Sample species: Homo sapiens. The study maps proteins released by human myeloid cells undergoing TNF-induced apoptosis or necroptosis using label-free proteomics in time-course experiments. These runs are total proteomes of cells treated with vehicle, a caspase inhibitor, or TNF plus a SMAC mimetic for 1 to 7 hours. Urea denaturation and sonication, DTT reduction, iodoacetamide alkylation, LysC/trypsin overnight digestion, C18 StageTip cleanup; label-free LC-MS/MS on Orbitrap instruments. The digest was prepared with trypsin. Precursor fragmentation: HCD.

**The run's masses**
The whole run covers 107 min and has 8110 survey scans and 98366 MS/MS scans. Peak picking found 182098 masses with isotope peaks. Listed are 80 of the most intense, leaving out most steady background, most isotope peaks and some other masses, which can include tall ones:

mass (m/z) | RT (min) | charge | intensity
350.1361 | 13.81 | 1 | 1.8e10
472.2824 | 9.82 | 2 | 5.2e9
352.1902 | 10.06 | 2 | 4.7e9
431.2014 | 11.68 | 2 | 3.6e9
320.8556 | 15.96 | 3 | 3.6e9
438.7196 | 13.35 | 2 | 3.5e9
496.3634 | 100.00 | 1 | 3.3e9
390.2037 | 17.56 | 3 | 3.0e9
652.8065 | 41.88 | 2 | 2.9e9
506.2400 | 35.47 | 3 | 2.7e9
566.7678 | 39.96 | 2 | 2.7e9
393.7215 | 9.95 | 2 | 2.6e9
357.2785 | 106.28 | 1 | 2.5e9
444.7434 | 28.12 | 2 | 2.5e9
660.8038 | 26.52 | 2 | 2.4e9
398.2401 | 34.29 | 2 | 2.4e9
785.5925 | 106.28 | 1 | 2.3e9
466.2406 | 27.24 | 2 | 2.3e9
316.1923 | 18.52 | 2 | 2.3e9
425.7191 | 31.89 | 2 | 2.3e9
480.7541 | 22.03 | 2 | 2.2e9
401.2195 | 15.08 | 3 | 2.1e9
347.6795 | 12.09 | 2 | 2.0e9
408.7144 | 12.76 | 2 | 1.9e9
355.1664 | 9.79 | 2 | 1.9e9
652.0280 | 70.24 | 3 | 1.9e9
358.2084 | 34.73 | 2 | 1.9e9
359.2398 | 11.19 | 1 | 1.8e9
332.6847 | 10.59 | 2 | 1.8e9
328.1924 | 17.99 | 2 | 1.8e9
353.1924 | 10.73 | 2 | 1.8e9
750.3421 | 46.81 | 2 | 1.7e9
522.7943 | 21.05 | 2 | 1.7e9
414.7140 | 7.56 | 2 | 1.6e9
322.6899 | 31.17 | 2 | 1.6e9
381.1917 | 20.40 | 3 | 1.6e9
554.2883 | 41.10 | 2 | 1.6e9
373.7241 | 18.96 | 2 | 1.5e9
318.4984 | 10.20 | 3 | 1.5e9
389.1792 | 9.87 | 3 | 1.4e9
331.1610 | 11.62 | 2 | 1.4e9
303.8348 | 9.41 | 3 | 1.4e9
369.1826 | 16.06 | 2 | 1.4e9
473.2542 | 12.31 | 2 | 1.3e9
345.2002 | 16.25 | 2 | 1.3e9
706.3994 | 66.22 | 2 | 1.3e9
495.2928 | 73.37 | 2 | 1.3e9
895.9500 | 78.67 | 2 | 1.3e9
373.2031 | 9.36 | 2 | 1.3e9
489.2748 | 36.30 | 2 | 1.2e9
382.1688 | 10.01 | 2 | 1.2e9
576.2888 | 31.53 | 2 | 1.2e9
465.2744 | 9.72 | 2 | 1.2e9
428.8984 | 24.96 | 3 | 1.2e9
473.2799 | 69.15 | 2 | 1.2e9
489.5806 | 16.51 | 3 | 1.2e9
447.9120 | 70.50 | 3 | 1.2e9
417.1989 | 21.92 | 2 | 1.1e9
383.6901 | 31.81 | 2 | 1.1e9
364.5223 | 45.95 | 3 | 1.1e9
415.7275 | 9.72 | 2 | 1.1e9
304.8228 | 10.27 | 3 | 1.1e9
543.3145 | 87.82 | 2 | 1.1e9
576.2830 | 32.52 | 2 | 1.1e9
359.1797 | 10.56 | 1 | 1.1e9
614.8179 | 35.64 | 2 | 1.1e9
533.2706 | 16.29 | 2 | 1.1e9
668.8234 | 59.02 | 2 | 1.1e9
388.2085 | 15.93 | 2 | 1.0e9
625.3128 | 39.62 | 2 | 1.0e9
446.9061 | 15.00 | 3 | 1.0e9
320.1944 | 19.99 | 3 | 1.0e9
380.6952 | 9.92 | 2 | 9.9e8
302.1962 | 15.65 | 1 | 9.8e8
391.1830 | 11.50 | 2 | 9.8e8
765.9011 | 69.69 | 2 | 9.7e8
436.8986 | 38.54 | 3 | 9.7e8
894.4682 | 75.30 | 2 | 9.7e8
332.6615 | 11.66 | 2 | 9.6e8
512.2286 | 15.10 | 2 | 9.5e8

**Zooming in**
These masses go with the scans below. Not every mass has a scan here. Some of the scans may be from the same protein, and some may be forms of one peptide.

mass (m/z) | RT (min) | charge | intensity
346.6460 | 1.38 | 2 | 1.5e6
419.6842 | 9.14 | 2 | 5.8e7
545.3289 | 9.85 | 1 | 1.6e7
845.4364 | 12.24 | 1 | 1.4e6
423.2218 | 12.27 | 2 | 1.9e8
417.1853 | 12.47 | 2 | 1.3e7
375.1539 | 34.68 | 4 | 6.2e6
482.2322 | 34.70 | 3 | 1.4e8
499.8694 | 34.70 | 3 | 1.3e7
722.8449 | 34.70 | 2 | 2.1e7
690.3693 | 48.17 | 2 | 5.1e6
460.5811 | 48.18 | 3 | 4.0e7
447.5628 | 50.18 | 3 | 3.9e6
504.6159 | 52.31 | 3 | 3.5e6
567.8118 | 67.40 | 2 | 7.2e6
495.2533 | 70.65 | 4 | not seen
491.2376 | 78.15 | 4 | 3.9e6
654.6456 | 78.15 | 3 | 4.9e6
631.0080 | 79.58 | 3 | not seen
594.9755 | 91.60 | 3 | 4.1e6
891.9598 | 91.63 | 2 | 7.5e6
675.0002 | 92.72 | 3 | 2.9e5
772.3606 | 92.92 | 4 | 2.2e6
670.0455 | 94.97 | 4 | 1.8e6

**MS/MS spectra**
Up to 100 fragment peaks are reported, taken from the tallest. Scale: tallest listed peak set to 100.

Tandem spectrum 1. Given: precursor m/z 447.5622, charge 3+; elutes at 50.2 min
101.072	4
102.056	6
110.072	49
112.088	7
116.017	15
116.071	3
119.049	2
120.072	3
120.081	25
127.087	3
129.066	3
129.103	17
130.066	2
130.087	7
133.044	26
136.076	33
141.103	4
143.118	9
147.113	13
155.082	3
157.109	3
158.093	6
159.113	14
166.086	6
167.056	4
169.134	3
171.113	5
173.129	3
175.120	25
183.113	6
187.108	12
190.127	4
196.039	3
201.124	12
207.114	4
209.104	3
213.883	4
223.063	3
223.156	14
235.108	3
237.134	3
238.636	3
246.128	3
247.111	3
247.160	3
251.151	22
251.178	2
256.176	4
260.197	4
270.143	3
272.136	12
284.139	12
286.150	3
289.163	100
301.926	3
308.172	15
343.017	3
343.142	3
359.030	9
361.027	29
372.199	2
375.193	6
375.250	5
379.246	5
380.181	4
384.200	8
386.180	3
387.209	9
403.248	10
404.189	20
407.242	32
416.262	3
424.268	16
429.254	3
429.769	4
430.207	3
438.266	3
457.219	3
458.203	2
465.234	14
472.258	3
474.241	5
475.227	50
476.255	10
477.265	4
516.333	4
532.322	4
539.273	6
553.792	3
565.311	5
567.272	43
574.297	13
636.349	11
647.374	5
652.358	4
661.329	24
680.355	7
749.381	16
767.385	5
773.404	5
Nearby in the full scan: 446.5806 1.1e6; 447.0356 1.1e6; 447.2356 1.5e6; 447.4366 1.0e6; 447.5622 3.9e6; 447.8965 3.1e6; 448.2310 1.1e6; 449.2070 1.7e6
Interpretation: HIGVC[Carbamidomethyl]ISVAN[Deamidated]NR
Chance of being right: 0.50
Other contenders: HLGVC[Carbamidomethyl]ISVAN[Deamidated]NR, 0.50
Mass alone cannot separate the I and L versions.
Fragment matches for the first candidate: 175.120: y1 | 289.163: y2 | 404.189: y3 | 475.227: y4 | 574.297: y5 | 661.329: y6 | 251.151: b2 | 308.172: b3 | 407.242: b4 | 567.272: b5 | 284.139: b5^2 | 680.355: b6 | 767.385: b7 | 384.200: b7^2 | 157.109: y1-H2O | 158.093: y1-NH3 | 272.136: y2-NH3 | 386.180: y3-H2O | 457.219: y4-H2O | 458.203: y4-NH3 | 749.381: b7-H2O | 375.193: b7-H2O^2 | 223.156: a2 | 379.246: a4 | 539.273: a5 | 652.358: a6 | 143.118: int. IG-CO | 159.113: int. SV-CO | 171.113: int. IG | 173.129: int. IS-CO | 183.113: int. IS-H2O | 187.108: int. SV | 201.124: int. IS | 110.072: H immonium | 112.088: R-NH3 immonium | 133.044: C(cam) immonium

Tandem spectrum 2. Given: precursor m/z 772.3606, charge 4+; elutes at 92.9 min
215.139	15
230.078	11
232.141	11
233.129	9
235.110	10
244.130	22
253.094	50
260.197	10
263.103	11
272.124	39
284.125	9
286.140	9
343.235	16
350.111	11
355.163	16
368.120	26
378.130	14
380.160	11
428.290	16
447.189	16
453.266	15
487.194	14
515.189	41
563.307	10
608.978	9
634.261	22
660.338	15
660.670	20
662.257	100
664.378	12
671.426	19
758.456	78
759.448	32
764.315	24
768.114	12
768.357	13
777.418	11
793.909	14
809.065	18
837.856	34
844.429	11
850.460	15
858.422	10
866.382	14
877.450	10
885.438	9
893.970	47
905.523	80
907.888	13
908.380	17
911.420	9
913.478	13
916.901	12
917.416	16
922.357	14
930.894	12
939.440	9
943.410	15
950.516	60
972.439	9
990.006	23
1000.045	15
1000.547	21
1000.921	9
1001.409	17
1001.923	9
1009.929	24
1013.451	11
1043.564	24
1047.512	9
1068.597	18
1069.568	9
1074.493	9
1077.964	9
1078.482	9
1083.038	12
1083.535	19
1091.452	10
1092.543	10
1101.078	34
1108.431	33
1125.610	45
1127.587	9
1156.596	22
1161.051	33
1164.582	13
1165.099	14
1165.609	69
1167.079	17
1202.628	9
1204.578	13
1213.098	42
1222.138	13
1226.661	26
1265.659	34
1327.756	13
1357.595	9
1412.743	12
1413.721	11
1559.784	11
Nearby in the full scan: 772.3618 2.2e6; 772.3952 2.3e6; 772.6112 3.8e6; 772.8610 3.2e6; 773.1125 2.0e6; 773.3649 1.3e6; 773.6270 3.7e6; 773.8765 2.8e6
Interpretation: HDDFFPYADGPHQFWTGYFSSRPALK
Chance of being right: 0.99
Other contenders: nothing close
Fragment matches: 260.197: y2 | 428.290: y4 | 671.426: y6 | 758.456: y7 | 905.523: y8 | 453.266: y8^2 | 1068.597: y9 | 1125.610: y10 | 563.307: y10^2 | 1226.661: y11 | 1412.743: y12 | 1559.784: y13 | 844.429: y14^2 | 608.978: y15^3 | 990.006: y17^2 | 660.338: y17^3 | 1047.512: y18^2 | 1083.038: y19^2 | 1164.582: y20^2 | 1213.098: y21^2 | 809.065: y21^3 | 253.094: b2 | 368.120: b3 | 515.189: b4 | 662.257: b5 | 380.160: b6^2 | 922.357: b7 | 1108.431: b9 | 764.315: b13^2 | 837.856: b14^2 | 930.894: b15^2 | 1009.929: b17^2 | 1091.452: b18^2 | 1204.578: y21-NH3^2 | 350.111: b3-H2O | 1000.921: b17-H2O^2 | 1001.409: b17-NH3^2 | 487.194: a4 | 634.261: a5 | 768.114: p-NH3^4 | 235.110: int. YA | 263.103: int. DF | 378.130: int. DDF | 447.189: int. PYAD | 660.670: y17^3 13C | 1083.535: y19^2 13C

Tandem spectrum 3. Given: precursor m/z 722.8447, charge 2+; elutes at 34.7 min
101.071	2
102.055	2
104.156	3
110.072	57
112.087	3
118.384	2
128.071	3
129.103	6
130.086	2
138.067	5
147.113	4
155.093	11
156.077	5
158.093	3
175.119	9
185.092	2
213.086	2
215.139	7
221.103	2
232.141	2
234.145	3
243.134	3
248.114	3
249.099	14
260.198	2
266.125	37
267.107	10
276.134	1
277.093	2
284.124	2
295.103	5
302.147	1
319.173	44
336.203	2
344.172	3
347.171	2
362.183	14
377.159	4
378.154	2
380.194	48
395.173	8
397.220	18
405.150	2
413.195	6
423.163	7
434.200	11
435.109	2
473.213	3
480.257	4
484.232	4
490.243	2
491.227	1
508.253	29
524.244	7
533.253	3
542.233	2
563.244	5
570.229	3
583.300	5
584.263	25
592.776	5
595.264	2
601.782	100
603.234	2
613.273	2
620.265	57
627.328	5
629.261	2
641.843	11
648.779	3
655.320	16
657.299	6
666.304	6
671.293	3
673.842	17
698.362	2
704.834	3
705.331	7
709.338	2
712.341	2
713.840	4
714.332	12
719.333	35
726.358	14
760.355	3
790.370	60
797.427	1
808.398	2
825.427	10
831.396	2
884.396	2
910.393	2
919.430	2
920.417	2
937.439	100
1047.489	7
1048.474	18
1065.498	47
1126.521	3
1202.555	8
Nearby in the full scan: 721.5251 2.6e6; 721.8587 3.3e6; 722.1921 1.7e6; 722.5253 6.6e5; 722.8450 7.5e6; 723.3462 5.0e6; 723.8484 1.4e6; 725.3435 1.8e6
Interpretation: LEHQFAVGEDSGR
Chance of being right: 0.99
Other contenders: nothing close
Fragment matches: 175.119: y1 | 232.141: y2 | 319.173: y3 | 434.200: y4 | 563.244: y5 | 620.265: y6 | 719.333: y7 | 790.370: y8 | 937.439: y9 | 1065.498: y10 | 533.253: y10^2 | 1202.555: y11 | 601.782: y11^2 | 666.304: y12^2 | 243.134: b2 | 380.194: b3 | 508.253: b4 | 655.320: b5 | 726.358: b6 | 825.427: b7 | 1126.521: b10 | 158.093: y1-NH3 | 302.147: y3-NH3 | 603.234: y6-NH3 | 919.430: y9-H2O | 920.417: y9-NH3 | 1047.489: y10-H2O | 1048.474: y10-NH3 | 524.244: y10-H2O^2 | 592.776: y11-H2O^2 | 657.299: y12-H2O^2 | 362.183: b3-H2O | 490.243: b4-H2O | 491.227: b4-NH3 | 709.338: b6-NH3 | 808.398: b7-NH3 | 215.139: a2 | 480.257: a4 | 627.328: a5 | 698.362: a6 | 797.427: a7 | 713.840: p-H2O^2 | 714.332: p-NH3^2 | 249.099: int. EH-H2O | 266.125: int. HQ | 267.107: int. EH | 276.134: int. QF | 347.171: int. QFA | 413.195: int. HQF | 484.232: int. HQFA | 542.233: int. EHQF | 101.071: Q immonium | 102.055: E immonium | 110.072: H immonium | 112.087: R-NH3 immonium

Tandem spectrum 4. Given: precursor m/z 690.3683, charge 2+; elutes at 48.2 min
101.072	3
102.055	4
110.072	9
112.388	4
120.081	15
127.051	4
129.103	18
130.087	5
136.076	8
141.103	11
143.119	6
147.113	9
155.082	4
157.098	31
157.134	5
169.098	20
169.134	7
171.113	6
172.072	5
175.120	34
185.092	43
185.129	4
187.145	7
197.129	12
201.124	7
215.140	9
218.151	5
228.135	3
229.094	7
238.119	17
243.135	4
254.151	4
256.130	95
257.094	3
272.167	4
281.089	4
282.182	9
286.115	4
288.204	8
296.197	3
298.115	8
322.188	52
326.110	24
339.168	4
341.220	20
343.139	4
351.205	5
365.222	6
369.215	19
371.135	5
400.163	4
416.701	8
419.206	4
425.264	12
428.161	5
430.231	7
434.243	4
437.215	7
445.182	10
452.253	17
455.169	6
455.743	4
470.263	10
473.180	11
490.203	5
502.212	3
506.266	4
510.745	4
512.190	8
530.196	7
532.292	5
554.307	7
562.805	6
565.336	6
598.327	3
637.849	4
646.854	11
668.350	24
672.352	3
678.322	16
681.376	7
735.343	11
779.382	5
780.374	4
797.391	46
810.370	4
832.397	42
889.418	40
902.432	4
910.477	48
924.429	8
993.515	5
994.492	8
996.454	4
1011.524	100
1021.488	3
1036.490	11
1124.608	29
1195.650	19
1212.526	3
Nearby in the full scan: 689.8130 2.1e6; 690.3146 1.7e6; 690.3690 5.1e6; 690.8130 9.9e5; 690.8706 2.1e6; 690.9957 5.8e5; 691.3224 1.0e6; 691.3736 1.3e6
Interpretation: SPALTIENEHIR
Chance of being right: 0.99
Other contenders: nothing close
Fragment matches: 175.120: y1 | 288.204: y2 | 425.264: y3 | 554.307: y4 | 668.350: y5 | 797.391: y6 | 910.477: y7 | 455.743: y7^2 | 1011.524: y8 | 506.266: y8^2 | 1124.608: y9 | 562.805: y9^2 | 1195.650: y10 | 598.327: y10^2 | 646.854: y11^2 | 185.092: b2 | 256.130: b3 | 369.215: b4 | 470.263: b5 | 779.382: y6-H2O | 993.515: y8-H2O | 994.492: y8-NH3 | 637.849: y11-H2O^2 | 238.119: b3-H2O | 351.205: b4-H2O | 452.253: b5-H2O | 565.336: b6-H2O | 157.098: a2 | 228.135: a3 | 341.220: a4 | 141.103: int. PA-CO | 157.134: int. AL-CO | 169.098: int. PA | 185.129: int. AL | 187.145: int. LT-CO | 197.129: int. LT-H2O | 215.140: int. LT | 243.135: int. IE | 282.182: int. PAL | 102.055: E immonium | 110.072: H immonium

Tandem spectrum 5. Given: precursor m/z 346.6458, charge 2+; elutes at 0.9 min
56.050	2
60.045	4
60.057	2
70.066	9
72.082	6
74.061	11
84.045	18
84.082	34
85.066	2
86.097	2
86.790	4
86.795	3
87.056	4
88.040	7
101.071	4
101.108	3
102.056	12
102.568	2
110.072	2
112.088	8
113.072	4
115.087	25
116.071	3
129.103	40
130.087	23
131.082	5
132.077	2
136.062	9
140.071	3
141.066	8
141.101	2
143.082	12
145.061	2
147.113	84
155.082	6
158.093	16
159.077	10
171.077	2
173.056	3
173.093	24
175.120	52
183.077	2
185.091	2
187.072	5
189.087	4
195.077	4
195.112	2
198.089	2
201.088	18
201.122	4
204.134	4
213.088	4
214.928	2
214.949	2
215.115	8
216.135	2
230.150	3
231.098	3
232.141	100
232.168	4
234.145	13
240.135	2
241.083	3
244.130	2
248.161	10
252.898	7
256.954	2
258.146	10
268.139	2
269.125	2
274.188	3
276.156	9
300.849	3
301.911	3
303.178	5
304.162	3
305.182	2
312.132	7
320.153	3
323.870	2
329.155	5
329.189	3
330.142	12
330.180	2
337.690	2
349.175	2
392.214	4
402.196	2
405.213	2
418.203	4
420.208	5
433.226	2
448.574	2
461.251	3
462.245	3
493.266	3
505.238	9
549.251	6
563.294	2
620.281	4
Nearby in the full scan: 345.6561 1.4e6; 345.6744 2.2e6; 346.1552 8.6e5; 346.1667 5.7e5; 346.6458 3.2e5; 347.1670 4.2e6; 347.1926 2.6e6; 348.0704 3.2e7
Interpretation: no peptide assigned

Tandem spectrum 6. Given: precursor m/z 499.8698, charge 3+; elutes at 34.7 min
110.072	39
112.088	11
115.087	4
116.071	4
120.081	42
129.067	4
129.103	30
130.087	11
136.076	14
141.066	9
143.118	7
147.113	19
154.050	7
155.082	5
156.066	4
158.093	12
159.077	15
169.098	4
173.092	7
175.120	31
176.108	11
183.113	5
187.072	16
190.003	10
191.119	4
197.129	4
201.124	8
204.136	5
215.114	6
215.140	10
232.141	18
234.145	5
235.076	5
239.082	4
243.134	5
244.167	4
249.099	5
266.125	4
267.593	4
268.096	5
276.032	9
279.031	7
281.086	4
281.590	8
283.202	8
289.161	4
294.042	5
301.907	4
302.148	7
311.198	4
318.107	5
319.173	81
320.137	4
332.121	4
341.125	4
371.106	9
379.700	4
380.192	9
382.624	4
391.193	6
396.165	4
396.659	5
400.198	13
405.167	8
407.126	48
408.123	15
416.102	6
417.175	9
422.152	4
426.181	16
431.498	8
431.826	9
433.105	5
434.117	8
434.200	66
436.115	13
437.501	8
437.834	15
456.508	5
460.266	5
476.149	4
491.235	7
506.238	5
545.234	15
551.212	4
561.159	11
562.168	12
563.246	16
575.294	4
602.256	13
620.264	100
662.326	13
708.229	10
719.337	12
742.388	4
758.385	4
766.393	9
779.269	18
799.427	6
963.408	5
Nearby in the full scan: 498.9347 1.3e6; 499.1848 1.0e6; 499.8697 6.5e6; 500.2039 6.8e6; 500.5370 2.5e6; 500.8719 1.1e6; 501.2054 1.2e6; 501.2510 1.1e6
Against scan 3, the neutral mass is about 52.91 Da heavier. Recurring here: that scan's y1, y2, y3, y4, y5, y6 and y7. Shifted by that mass: that scan's b3 to 433.105, b4 to 561.159, b5 to 708.229, b6 to 779.269.
Interpretation: LEHQFAVGEDSGR and an iron(III) ion in place of three protons (+52.911 Da), position not fixed by the fragments
Chance of being right: 0.90
Other contenders: nothing close
Fragment matches: 175.120: y1 | 232.141: y2 | 319.173: y3 | 434.200: y4 | 563.246: y5 | 620.264: y6 | 719.337: y7 | 433.105: b3 | 561.159: b4 | 281.086: b4^2 | 708.229: b5 | 779.269: b6 | 158.093: y1-NH3 | 215.114: y2-NH3 | 302.148: y3-NH3 | 417.175: y4-NH3 | 545.234: y5-H2O | 602.256: y6-H2O | 159.077: int. GE-CO | 187.072: int. GE | 266.125: int. HQ | 110.072: H immonium | 112.088: R-NH3 immonium | 120.081: F immonium

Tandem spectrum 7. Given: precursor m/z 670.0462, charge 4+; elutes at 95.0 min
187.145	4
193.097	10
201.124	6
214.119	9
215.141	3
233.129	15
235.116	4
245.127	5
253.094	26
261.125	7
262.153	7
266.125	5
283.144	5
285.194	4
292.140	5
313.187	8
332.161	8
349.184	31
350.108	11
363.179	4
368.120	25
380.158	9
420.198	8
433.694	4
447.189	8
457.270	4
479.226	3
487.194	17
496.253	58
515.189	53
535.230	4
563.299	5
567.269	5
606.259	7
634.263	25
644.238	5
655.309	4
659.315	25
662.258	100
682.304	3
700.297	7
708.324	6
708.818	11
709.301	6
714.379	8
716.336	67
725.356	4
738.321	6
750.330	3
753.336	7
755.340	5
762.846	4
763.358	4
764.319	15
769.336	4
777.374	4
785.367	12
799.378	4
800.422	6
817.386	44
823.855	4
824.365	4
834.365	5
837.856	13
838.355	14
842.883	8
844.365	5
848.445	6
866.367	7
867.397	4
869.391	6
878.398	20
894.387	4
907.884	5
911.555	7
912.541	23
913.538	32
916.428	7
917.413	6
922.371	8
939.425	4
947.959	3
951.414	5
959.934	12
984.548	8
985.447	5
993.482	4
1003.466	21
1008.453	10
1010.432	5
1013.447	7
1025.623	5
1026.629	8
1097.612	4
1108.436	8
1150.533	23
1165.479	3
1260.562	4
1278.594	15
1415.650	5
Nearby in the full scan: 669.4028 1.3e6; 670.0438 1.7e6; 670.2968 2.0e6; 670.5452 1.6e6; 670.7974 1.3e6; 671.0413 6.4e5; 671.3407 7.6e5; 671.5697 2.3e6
Against scan 2, the neutral mass is about 409.26 Da lighter. Recurring here: scan 2's b3, b4, b5, b6^2, b7, b9, b13^2 and b14^2. Moved by the same mass: that scan's y8 to 496.253 (y4 here), y10 to 716.336 (y6 here), y11 to 817.386 (y7 here), y12 to 1003.466 (y8 here), y13 to 1150.533 (y9 here).
Interpretation: HDDFFPYADGPHQFWTGYFSSR
Chance of being right: 0.99
Other contenders: nothing close
Fragment matches: 262.153: y2 | 349.184: y3 | 496.253: y4 | 659.315: y5 | 716.336: y6 | 817.386: y7 | 1003.466: y8 | 1150.533: y9 | 1278.594: y10 | 1415.650: y11 | 708.324: y11^2 | 785.367: y13^2 | 842.883: y14^2 | 878.398: y15^2 | 959.934: y16^2 | 1008.453: y17^2 | 253.094: b2 | 368.120: b3 | 515.189: b4 | 662.258: b5 | 380.158: b6^2 | 922.371: b7 | 1108.436: b9 | 764.319: b13^2 | 837.856: b14^2 | 245.127: y2-NH3 | 332.161: y3-NH3 | 479.226: y4-NH3 | 799.378: y7-H2O | 985.447: y8-H2O | 834.365: y14-NH3^2 | 869.391: y15-H2O^2 | 951.414: y16-NH3^2 | 350.108: b3-H2O | 487.194: a4 | 634.263: a5 | 233.129: int. PY-CO | 261.125: int. PY | 266.125: int. HQ | 292.140: int. GPH | 363.179: int. PHQ | 420.198: int. GPHQ | 447.189: int. PYAD | 838.355: b14^2 13C

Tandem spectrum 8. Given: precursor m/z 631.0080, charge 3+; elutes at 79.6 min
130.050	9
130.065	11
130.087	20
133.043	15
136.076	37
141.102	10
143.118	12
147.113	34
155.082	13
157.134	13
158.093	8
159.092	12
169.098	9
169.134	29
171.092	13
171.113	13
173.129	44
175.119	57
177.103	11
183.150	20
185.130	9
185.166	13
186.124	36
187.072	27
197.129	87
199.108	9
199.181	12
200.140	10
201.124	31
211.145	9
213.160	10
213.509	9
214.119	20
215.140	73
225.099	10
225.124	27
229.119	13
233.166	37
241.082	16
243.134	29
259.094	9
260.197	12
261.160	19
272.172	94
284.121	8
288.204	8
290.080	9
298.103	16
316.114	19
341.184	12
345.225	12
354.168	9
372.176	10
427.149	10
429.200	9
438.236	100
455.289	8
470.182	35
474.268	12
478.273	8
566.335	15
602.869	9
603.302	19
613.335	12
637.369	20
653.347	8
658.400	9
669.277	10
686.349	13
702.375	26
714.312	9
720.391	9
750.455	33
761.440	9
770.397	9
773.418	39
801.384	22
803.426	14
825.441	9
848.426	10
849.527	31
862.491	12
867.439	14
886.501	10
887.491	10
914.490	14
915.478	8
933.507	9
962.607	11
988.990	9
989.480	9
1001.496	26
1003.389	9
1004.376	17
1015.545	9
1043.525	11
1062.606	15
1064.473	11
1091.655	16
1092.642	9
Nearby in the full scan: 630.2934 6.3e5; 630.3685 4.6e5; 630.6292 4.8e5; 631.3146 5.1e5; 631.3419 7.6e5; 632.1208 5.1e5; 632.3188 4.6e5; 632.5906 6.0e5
Interpretation: EIEGEEIEIVLAKPPD[Dehydrated]K
Chance of being right: 0.85
Other contenders: nothing close
Fragment matches: 147.113: y1 | 341.184: y3 | 171.092: y3^2 | 438.236: y4 | 566.335: y5 | 637.369: y6 | 750.455: y7 | 849.527: y8 | 962.607: y9 | 1091.655: y10 | 602.869: y11^2 | 243.134: b2 | 372.176: b3 | 429.200: b4 | 130.087: y1-NH3 | 225.124: b2-H2O | 354.168: b3-H2O | 669.277: b6-H2O | 215.140: a2 | 298.103: int. EGE-H2O | 316.114: int. EGE | 455.289: int. IEIV

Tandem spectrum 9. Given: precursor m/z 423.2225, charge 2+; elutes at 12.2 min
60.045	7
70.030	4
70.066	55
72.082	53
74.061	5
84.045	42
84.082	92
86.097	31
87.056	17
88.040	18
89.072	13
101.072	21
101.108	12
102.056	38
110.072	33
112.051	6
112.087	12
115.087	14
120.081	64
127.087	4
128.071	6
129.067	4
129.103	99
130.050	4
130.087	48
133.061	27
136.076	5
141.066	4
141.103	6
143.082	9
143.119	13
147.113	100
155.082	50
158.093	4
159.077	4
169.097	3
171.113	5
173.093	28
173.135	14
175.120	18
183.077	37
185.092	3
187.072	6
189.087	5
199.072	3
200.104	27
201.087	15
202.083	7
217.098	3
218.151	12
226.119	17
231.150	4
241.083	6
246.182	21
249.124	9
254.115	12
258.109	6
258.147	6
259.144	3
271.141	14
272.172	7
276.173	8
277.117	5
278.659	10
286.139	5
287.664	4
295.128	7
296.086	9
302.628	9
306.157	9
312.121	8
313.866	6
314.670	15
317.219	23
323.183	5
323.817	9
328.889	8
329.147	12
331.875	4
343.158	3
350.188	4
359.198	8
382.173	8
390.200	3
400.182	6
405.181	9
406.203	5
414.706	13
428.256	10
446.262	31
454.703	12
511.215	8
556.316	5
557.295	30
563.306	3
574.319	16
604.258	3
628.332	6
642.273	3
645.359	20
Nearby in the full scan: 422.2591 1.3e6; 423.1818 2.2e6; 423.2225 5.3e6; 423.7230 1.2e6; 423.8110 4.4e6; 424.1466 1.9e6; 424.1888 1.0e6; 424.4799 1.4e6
Interpretation: EAAQEAVK
Chance of being right: 0.99
Other contenders: nothing close
Fragment matches: 147.113: y1 | 246.182: y2 | 317.219: y3 | 446.262: y4 | 574.319: y5 | 287.664: y5^2 | 645.359: y6 | 323.183: y6^2 | 201.087: b2 | 400.182: b4 | 129.103: y1-H2O | 130.087: y1-NH3 | 428.256: y4-H2O | 556.316: y5-H2O | 557.295: y5-NH3 | 278.659: y5-H2O^2 | 628.332: y6-NH3 | 314.670: y6-NH3^2 | 350.188: y7-NH3^2 | 183.077: b2-H2O | 254.115: b3-H2O | 382.173: b4-H2O | 511.215: b5-H2O | 102.056: a1 | 173.093: a2 | 414.706: p-NH3^2 | 271.141: int. AAQ | 329.147: int. AQE | 72.082: V immonium | 84.045: E-H2O immonium | 84.082: K-NH3 immonium | 101.072: Q immonium | 101.108: K immonium

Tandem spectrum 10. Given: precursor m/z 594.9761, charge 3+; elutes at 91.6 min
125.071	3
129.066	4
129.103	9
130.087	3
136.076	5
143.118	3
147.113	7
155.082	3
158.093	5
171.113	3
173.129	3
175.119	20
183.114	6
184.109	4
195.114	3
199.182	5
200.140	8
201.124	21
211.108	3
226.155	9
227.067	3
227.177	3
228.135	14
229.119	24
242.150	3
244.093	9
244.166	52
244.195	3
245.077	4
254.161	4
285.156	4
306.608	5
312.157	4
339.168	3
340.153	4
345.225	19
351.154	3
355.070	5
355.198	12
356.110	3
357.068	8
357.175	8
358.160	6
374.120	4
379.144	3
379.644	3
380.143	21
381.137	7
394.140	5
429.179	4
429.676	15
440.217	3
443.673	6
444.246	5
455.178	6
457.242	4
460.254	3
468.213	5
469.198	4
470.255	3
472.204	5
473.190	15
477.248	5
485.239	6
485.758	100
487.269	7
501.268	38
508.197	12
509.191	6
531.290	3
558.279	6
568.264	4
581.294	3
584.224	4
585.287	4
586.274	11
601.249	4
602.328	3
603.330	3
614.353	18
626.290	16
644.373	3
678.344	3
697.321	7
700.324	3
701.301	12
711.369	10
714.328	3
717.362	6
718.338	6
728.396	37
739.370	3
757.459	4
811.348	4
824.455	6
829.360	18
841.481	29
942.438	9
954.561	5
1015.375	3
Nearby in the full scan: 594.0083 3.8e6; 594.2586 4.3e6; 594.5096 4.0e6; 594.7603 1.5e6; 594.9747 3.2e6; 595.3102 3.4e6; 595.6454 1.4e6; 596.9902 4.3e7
Interpretation: VEEDLDQILNLGAEPK
Chance of being right: 0.99
Other contenders: nothing close
Fragment matches: 147.113: y1 | 244.166: y2 | 444.246: y4 | 501.268: y5 | 614.353: y6 | 728.396: y7 | 841.481: y8 | 954.561: y9 | 229.119: b2 | 358.160: b3 | 473.190: b4 | 586.274: b5 | 701.301: b6 | 829.360: b7 | 942.438: b8 | 129.103: y1-H2O | 130.087: y1-NH3 | 226.155: y2-H2O | 355.198: y3-H2O | 711.369: y7-NH3 | 824.455: y8-NH3 | 211.108: b2-H2O | 340.153: b3-H2O | 455.178: b4-H2O | 568.264: b5-H2O | 811.348: b7-H2O | 201.124: a2 | 558.279: a5 | 129.066: int. GA | 143.118: int. LG-CO | 171.113: int. LG | 199.182: int. IL-CO | 200.140: int. LN-CO | 227.067: int. ED-H2O | 227.177: int. IL | 228.135: int. LN | 242.150: int. QI | 244.093: int. DQ | 245.077: int. ED | 285.156: int. NLG | 356.110: int. EED-H2O | 357.175: int. LDQ | 374.120: int. EED | 472.204: int. DLDQ

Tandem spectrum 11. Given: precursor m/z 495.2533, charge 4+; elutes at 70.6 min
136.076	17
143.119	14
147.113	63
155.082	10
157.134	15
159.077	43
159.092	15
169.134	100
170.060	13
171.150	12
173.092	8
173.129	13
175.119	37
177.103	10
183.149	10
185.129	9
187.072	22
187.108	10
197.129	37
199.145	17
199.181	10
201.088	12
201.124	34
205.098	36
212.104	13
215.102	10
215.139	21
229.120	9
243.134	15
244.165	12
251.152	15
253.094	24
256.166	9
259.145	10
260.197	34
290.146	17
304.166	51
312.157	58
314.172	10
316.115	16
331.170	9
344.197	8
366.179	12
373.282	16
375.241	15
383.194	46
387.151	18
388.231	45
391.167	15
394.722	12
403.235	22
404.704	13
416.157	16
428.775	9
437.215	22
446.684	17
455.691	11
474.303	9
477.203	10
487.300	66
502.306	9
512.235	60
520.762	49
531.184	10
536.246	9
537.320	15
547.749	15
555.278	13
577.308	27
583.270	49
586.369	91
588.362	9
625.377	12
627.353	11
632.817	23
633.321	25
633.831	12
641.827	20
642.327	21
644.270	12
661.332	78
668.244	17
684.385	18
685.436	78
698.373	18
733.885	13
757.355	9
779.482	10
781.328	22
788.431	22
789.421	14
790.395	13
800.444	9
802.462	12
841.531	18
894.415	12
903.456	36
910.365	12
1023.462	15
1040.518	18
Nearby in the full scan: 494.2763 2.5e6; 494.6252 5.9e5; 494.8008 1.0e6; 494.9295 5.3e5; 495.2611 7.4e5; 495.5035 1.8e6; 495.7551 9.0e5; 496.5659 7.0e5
Interpretation: PVDAEALELHDYHDIIK
Chance of being right: 0.99
Other contenders: nothing close
Fragment matches: 147.113: y1 | 260.197: y2 | 373.282: y3 | 788.431: y6 | 394.722: y6^2 | 903.456: y7 | 1040.518: y8 | 520.762: y8^2 | 577.308: y9^2 | 641.827: y10^2 | 698.373: y11^2 | 733.885: y12^2 | 197.129: b2 | 312.157: b3 | 383.194: b4 | 512.235: b5 | 583.270: b6 | 632.817: y10-H2O^2 | 633.321: y10-NH3^2 | 169.134: a2 | 555.278: a6 | 314.172: int. EAL | 316.115: int. DAE | 366.179: int. LHD | 387.151: int. DAEA | 416.157: int. HDY | 531.184: int. DYHD | 136.076: Y immonium | 642.327: y10^2 13C

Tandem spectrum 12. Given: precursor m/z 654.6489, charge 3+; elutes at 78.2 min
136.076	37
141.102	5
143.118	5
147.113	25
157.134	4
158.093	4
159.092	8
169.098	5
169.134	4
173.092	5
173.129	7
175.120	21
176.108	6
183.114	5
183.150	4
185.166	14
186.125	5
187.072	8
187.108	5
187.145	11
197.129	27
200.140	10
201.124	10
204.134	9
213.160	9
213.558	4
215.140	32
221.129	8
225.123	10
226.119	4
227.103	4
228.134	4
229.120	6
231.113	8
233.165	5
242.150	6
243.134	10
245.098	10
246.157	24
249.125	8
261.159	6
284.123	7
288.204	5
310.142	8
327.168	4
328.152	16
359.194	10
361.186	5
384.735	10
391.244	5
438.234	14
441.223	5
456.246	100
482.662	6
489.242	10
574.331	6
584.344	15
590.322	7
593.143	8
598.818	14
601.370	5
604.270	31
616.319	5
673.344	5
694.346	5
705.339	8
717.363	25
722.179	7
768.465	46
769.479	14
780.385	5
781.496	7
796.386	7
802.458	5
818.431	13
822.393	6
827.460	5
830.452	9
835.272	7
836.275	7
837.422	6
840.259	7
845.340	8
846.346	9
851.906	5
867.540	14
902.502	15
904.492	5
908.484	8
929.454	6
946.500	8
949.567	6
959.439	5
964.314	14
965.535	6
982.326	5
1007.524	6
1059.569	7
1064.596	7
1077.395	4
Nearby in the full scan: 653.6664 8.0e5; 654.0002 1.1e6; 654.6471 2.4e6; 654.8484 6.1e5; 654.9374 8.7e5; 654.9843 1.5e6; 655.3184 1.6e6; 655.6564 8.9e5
Interpretation: EIEGEEIEIVLAKPPDK and an iron(III) ion in place of three protons (+52.911 Da), position not fixed by the fragments
Chance of being right: 0.90
Other contenders: nothing close
Fragment matches: 147.113: y1 | 359.194: y3 | 456.246: y4 | 584.344: y5 | 768.465: y7 | 384.735: y7^2 | 867.540: y8 | 243.134: b2 | 982.326: b8 | 438.234: y4-H2O | 225.123: b2-H2O | 593.143: b5-H2O | 722.179: b6-H2O | 835.272: b7-H2O | 964.314: b8-H2O | 1077.395: b9-H2O | 215.140: a2 | 310.142: int. PPD | 836.275: b7-H2O 13C

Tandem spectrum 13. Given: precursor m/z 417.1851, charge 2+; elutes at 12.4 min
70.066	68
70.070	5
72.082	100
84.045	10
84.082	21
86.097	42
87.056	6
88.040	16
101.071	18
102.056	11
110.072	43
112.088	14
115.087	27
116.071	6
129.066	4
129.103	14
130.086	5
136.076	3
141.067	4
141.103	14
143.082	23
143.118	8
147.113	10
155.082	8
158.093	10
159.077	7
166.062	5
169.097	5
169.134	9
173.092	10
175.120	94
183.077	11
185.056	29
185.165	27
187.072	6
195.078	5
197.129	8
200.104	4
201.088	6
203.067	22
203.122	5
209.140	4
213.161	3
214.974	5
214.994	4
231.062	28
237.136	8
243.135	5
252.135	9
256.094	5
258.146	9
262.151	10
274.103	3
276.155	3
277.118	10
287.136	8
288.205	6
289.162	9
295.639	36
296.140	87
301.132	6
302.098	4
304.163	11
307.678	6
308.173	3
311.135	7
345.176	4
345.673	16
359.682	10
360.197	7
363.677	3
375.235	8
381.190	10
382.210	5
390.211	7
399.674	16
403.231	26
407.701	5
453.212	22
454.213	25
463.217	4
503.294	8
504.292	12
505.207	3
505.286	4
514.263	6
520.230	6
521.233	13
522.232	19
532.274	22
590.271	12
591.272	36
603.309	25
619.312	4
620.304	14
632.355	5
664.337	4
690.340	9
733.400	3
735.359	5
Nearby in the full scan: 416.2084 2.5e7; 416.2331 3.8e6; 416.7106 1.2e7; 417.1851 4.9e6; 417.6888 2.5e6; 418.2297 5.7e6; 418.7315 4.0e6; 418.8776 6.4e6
Interpretation: DDAEVER
Chance of being right: 0.95
Other contenders: nothing close
Fragment matches: 175.120: y1 | 304.163: y2 | 403.231: y3 | 532.274: y4 | 603.309: y5 | 231.062: b2 | 302.098: b3 | 158.093: y1-NH3 | 287.136: y2-NH3 | 514.263: y4-H2O | 88.040: a1 | 203.067: a2 | 274.103: a3 | 72.082: V immonium | 84.045: E-H2O immonium | 102.056: E immonium | 112.088: R-NH3 immonium

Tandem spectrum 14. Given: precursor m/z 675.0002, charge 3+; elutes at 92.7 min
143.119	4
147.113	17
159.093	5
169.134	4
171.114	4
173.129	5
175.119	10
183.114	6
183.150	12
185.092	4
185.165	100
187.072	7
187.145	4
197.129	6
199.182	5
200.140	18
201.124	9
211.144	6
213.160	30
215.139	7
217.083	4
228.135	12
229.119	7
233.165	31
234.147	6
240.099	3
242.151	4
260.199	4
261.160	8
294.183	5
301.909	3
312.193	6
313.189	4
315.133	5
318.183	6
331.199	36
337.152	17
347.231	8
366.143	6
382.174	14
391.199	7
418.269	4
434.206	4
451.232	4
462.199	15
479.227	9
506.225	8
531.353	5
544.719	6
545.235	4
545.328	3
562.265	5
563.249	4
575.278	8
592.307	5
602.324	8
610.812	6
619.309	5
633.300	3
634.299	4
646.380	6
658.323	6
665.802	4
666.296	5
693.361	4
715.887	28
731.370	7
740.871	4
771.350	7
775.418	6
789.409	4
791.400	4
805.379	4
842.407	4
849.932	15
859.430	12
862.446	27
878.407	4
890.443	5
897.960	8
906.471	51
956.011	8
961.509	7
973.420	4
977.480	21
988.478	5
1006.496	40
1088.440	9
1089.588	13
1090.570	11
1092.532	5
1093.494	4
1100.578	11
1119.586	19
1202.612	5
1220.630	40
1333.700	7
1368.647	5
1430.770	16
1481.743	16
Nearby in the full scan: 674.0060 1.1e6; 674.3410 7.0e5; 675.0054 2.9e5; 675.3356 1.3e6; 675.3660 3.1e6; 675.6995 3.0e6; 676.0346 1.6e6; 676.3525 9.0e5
Interpretation: NLYDIGEQLDSEDLASLK
Chance of being right: 0.99
Other contenders: nothing close
Fragment matches: 147.113: y1 | 260.199: y2 | 347.231: y3 | 418.269: y4 | 531.353: y5 | 646.380: y6 | 775.418: y7 | 862.446: y8 | 977.480: y9 | 1090.570: y10 | 228.135: b2 | 391.199: b3 | 506.225: b4 | 619.309: b5 | 805.379: b7 | 201.124: y4-NH3^2 | 658.323: b6-H2O | 200.140: a2

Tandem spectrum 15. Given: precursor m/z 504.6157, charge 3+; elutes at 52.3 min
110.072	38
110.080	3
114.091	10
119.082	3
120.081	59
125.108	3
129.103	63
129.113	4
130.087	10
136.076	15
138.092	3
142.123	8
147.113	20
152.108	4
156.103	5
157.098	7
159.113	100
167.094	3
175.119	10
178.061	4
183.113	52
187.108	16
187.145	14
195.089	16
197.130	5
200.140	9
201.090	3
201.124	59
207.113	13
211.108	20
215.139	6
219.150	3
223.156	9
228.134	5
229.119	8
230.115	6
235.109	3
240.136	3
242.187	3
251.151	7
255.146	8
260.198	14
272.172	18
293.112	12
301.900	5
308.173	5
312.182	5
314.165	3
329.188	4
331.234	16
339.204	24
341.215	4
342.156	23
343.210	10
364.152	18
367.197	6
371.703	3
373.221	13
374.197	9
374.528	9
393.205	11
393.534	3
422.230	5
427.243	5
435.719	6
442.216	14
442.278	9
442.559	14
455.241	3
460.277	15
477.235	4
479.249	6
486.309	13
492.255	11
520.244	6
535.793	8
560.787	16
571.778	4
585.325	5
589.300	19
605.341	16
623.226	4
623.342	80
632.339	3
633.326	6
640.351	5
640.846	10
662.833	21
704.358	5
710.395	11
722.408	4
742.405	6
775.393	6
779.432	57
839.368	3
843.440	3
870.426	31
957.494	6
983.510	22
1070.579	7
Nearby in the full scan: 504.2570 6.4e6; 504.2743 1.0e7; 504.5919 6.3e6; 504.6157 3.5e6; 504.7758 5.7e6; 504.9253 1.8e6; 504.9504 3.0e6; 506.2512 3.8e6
Interpretation: LTQVLNTHYVAPR
Chance of being right: 0.99
Other contenders: nothing close
Fragment matches: 175.119: y1 | 272.172: y2 | 343.210: y3 | 442.278: y4 | 605.341: y5 | 742.405: y6 | 371.703: y6^2 | 843.440: y7 | 422.230: y7^2 | 957.494: y8 | 479.249: y8^2 | 215.139: b2 | 1070.579: b9 | 535.793: b9^2 | 585.325: b10^2 | 255.146: y2-NH3 | 640.351: y11-H2O^2 | 640.846: y11-NH3^2 | 197.130: b2-H2O | 187.145: a2 | 110.072: H immonium | 129.113: R immonium | 136.076: Y immonium
Further peaks fit a co-eluting peptide: SVFGHIC[Carbamidomethyl]SHLTPR [z=3] - 187.108: b2 | 373.221: y3 | 710.395: y6 | 870.426: y7 | 983.510: y8

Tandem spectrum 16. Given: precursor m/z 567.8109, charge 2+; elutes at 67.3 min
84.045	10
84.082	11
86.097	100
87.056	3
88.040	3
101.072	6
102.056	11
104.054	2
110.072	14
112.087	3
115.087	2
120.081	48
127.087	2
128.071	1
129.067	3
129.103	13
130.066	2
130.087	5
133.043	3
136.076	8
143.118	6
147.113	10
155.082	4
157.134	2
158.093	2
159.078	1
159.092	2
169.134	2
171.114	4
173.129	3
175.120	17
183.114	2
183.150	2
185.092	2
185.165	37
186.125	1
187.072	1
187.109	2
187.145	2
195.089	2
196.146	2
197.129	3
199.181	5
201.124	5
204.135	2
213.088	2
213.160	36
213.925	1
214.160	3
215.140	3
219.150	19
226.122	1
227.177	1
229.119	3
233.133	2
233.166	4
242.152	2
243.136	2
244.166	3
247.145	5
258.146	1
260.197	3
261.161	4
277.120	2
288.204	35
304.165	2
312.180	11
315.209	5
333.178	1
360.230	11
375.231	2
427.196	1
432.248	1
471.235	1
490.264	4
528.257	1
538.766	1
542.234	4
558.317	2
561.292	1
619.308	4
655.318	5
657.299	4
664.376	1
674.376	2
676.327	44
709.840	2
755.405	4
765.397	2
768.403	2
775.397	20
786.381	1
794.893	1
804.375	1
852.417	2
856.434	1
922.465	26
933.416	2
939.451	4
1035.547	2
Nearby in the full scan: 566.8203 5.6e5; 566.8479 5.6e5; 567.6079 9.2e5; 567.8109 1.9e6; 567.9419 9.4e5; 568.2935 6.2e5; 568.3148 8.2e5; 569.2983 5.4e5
Interpretation: VLFVGESDIR
Chance of being right: 0.99
Other contenders: nothing close
Fragment matches: 175.120: y1 | 288.204: y2 | 490.264: y4 | 619.308: y5 | 676.327: y6 | 775.397: y7 | 922.465: y8 | 1035.547: y9 | 213.160: b2 | 360.230: b3 | 158.093: y1-NH3 | 185.165: a2 | 159.078: int. GE-CO | 187.072: int. GE | 201.124: int. DI-CO | 219.150: int. FV-CO | 229.119: int. DI | 233.166: int. LF-CO | 247.145: int. FV | 261.161: int. LF | 304.165: int. FVG | 84.045: E-H2O immonium | 86.097: L/I immonium | 88.040: D immonium | 102.056: E immonium | 112.087: R-NH3 immonium | 120.081: F immonium

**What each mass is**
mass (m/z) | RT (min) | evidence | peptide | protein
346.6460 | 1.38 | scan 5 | no label | -
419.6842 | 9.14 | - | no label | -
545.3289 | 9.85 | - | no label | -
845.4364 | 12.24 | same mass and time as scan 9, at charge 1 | EAAQEAVK | HNRNPR (or a close relative)
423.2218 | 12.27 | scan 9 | EAAQEAVK | HNRNPR (or a close relative)
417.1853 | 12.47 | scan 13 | DDAEVER | SMARCA4 (or a close relative)
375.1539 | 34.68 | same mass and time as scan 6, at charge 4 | LEHQFAVGEDSGR plus an iron(III) ion in place of three protons (+52.911 Da), site not determined | MAN2B1
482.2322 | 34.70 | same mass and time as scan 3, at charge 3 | LEHQFAVGEDSGR | MAN2B1
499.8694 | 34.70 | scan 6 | LEHQFAVGEDSGR with an iron(III) ion in place of three protons (+52.911 Da) (unlocalised) | MAN2B1
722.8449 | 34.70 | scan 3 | LEHQFAVGEDSGR | MAN2B1
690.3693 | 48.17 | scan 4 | SPALTIENEHIR | MAN2B1
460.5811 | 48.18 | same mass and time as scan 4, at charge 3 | SPALTIENEHIR | MAN2B1
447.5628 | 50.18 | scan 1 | HIGVC[Carbamidomethyl]ISVAN[Deamidated]NR (I or L uncertain) | HNRNPR (or a close relative)
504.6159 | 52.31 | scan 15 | LTQVLNTHYVAPR | SMARCA4 (or a close relative)
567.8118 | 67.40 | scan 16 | VLFVGESDIR | HS1BP3
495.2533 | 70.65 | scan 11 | PVDAEALELHDYHDIIK | BRD3
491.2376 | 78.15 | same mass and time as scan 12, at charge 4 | EIEGEEIEIVLAKPPDK, carrying an iron(III) ion in place of three protons (+52.911 Da) at an undetermined site | HNRNPR
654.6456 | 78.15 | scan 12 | EIEGEEIEIVLAKPPDK, carrying an iron(III) ion in place of three protons (+52.911 Da) at an undetermined site | HNRNPR
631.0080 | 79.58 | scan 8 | EIEGEEIEIVLAKPPD[Dehydrated]K | HNRNPR
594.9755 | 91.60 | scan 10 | VEEDLDQILNLGAEPK | HS1BP3
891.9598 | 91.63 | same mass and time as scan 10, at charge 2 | VEEDLDQILNLGAEPK | HS1BP3
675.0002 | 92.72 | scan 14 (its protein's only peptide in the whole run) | NLYDIGEQLDSEDLASLK | CASP8 (rests on one peptide)
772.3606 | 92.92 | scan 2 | HDDFFPYADGPHQFWTGYFSSRPALK | MAN2B1
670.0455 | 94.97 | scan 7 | HDDFFPYADGPHQFWTGYFSSR | MAN2B1

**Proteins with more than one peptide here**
- Scans 1, 8, 9 and 12: 3 peptides of Heterogeneous nuclear ribonucleoprotein R (HNRNPR, O43390). These scans cover residues 217-224, 236-247 and 398-414 of its 633 residues. 2 of the peptides could also come from a close relative.
- Scans 2, 3, 4, 6 and 7: 4 peptides of Lysosomal alpha-mannosidase (MAN2B1, O00754). These scans cover residues 374-399, 602-613 and 917-929 of its 1011 residues.
- Scans 10 and 16: 2 peptides of HCLS1-binding protein 3 (HS1BP3, Q53T59). These scans cover residues 97-106 and 308-323 of its 392 residues.
- Scans 13 and 15: 2 peptides of SWI/SNF-related matrix-associated actin-dependent regulator of chromatin subfamily A member 4 (SMARCA4, P51532). These scans cover residues 893-905 and 1350-1356 of its 1647 residues. Each could also come from a close relative.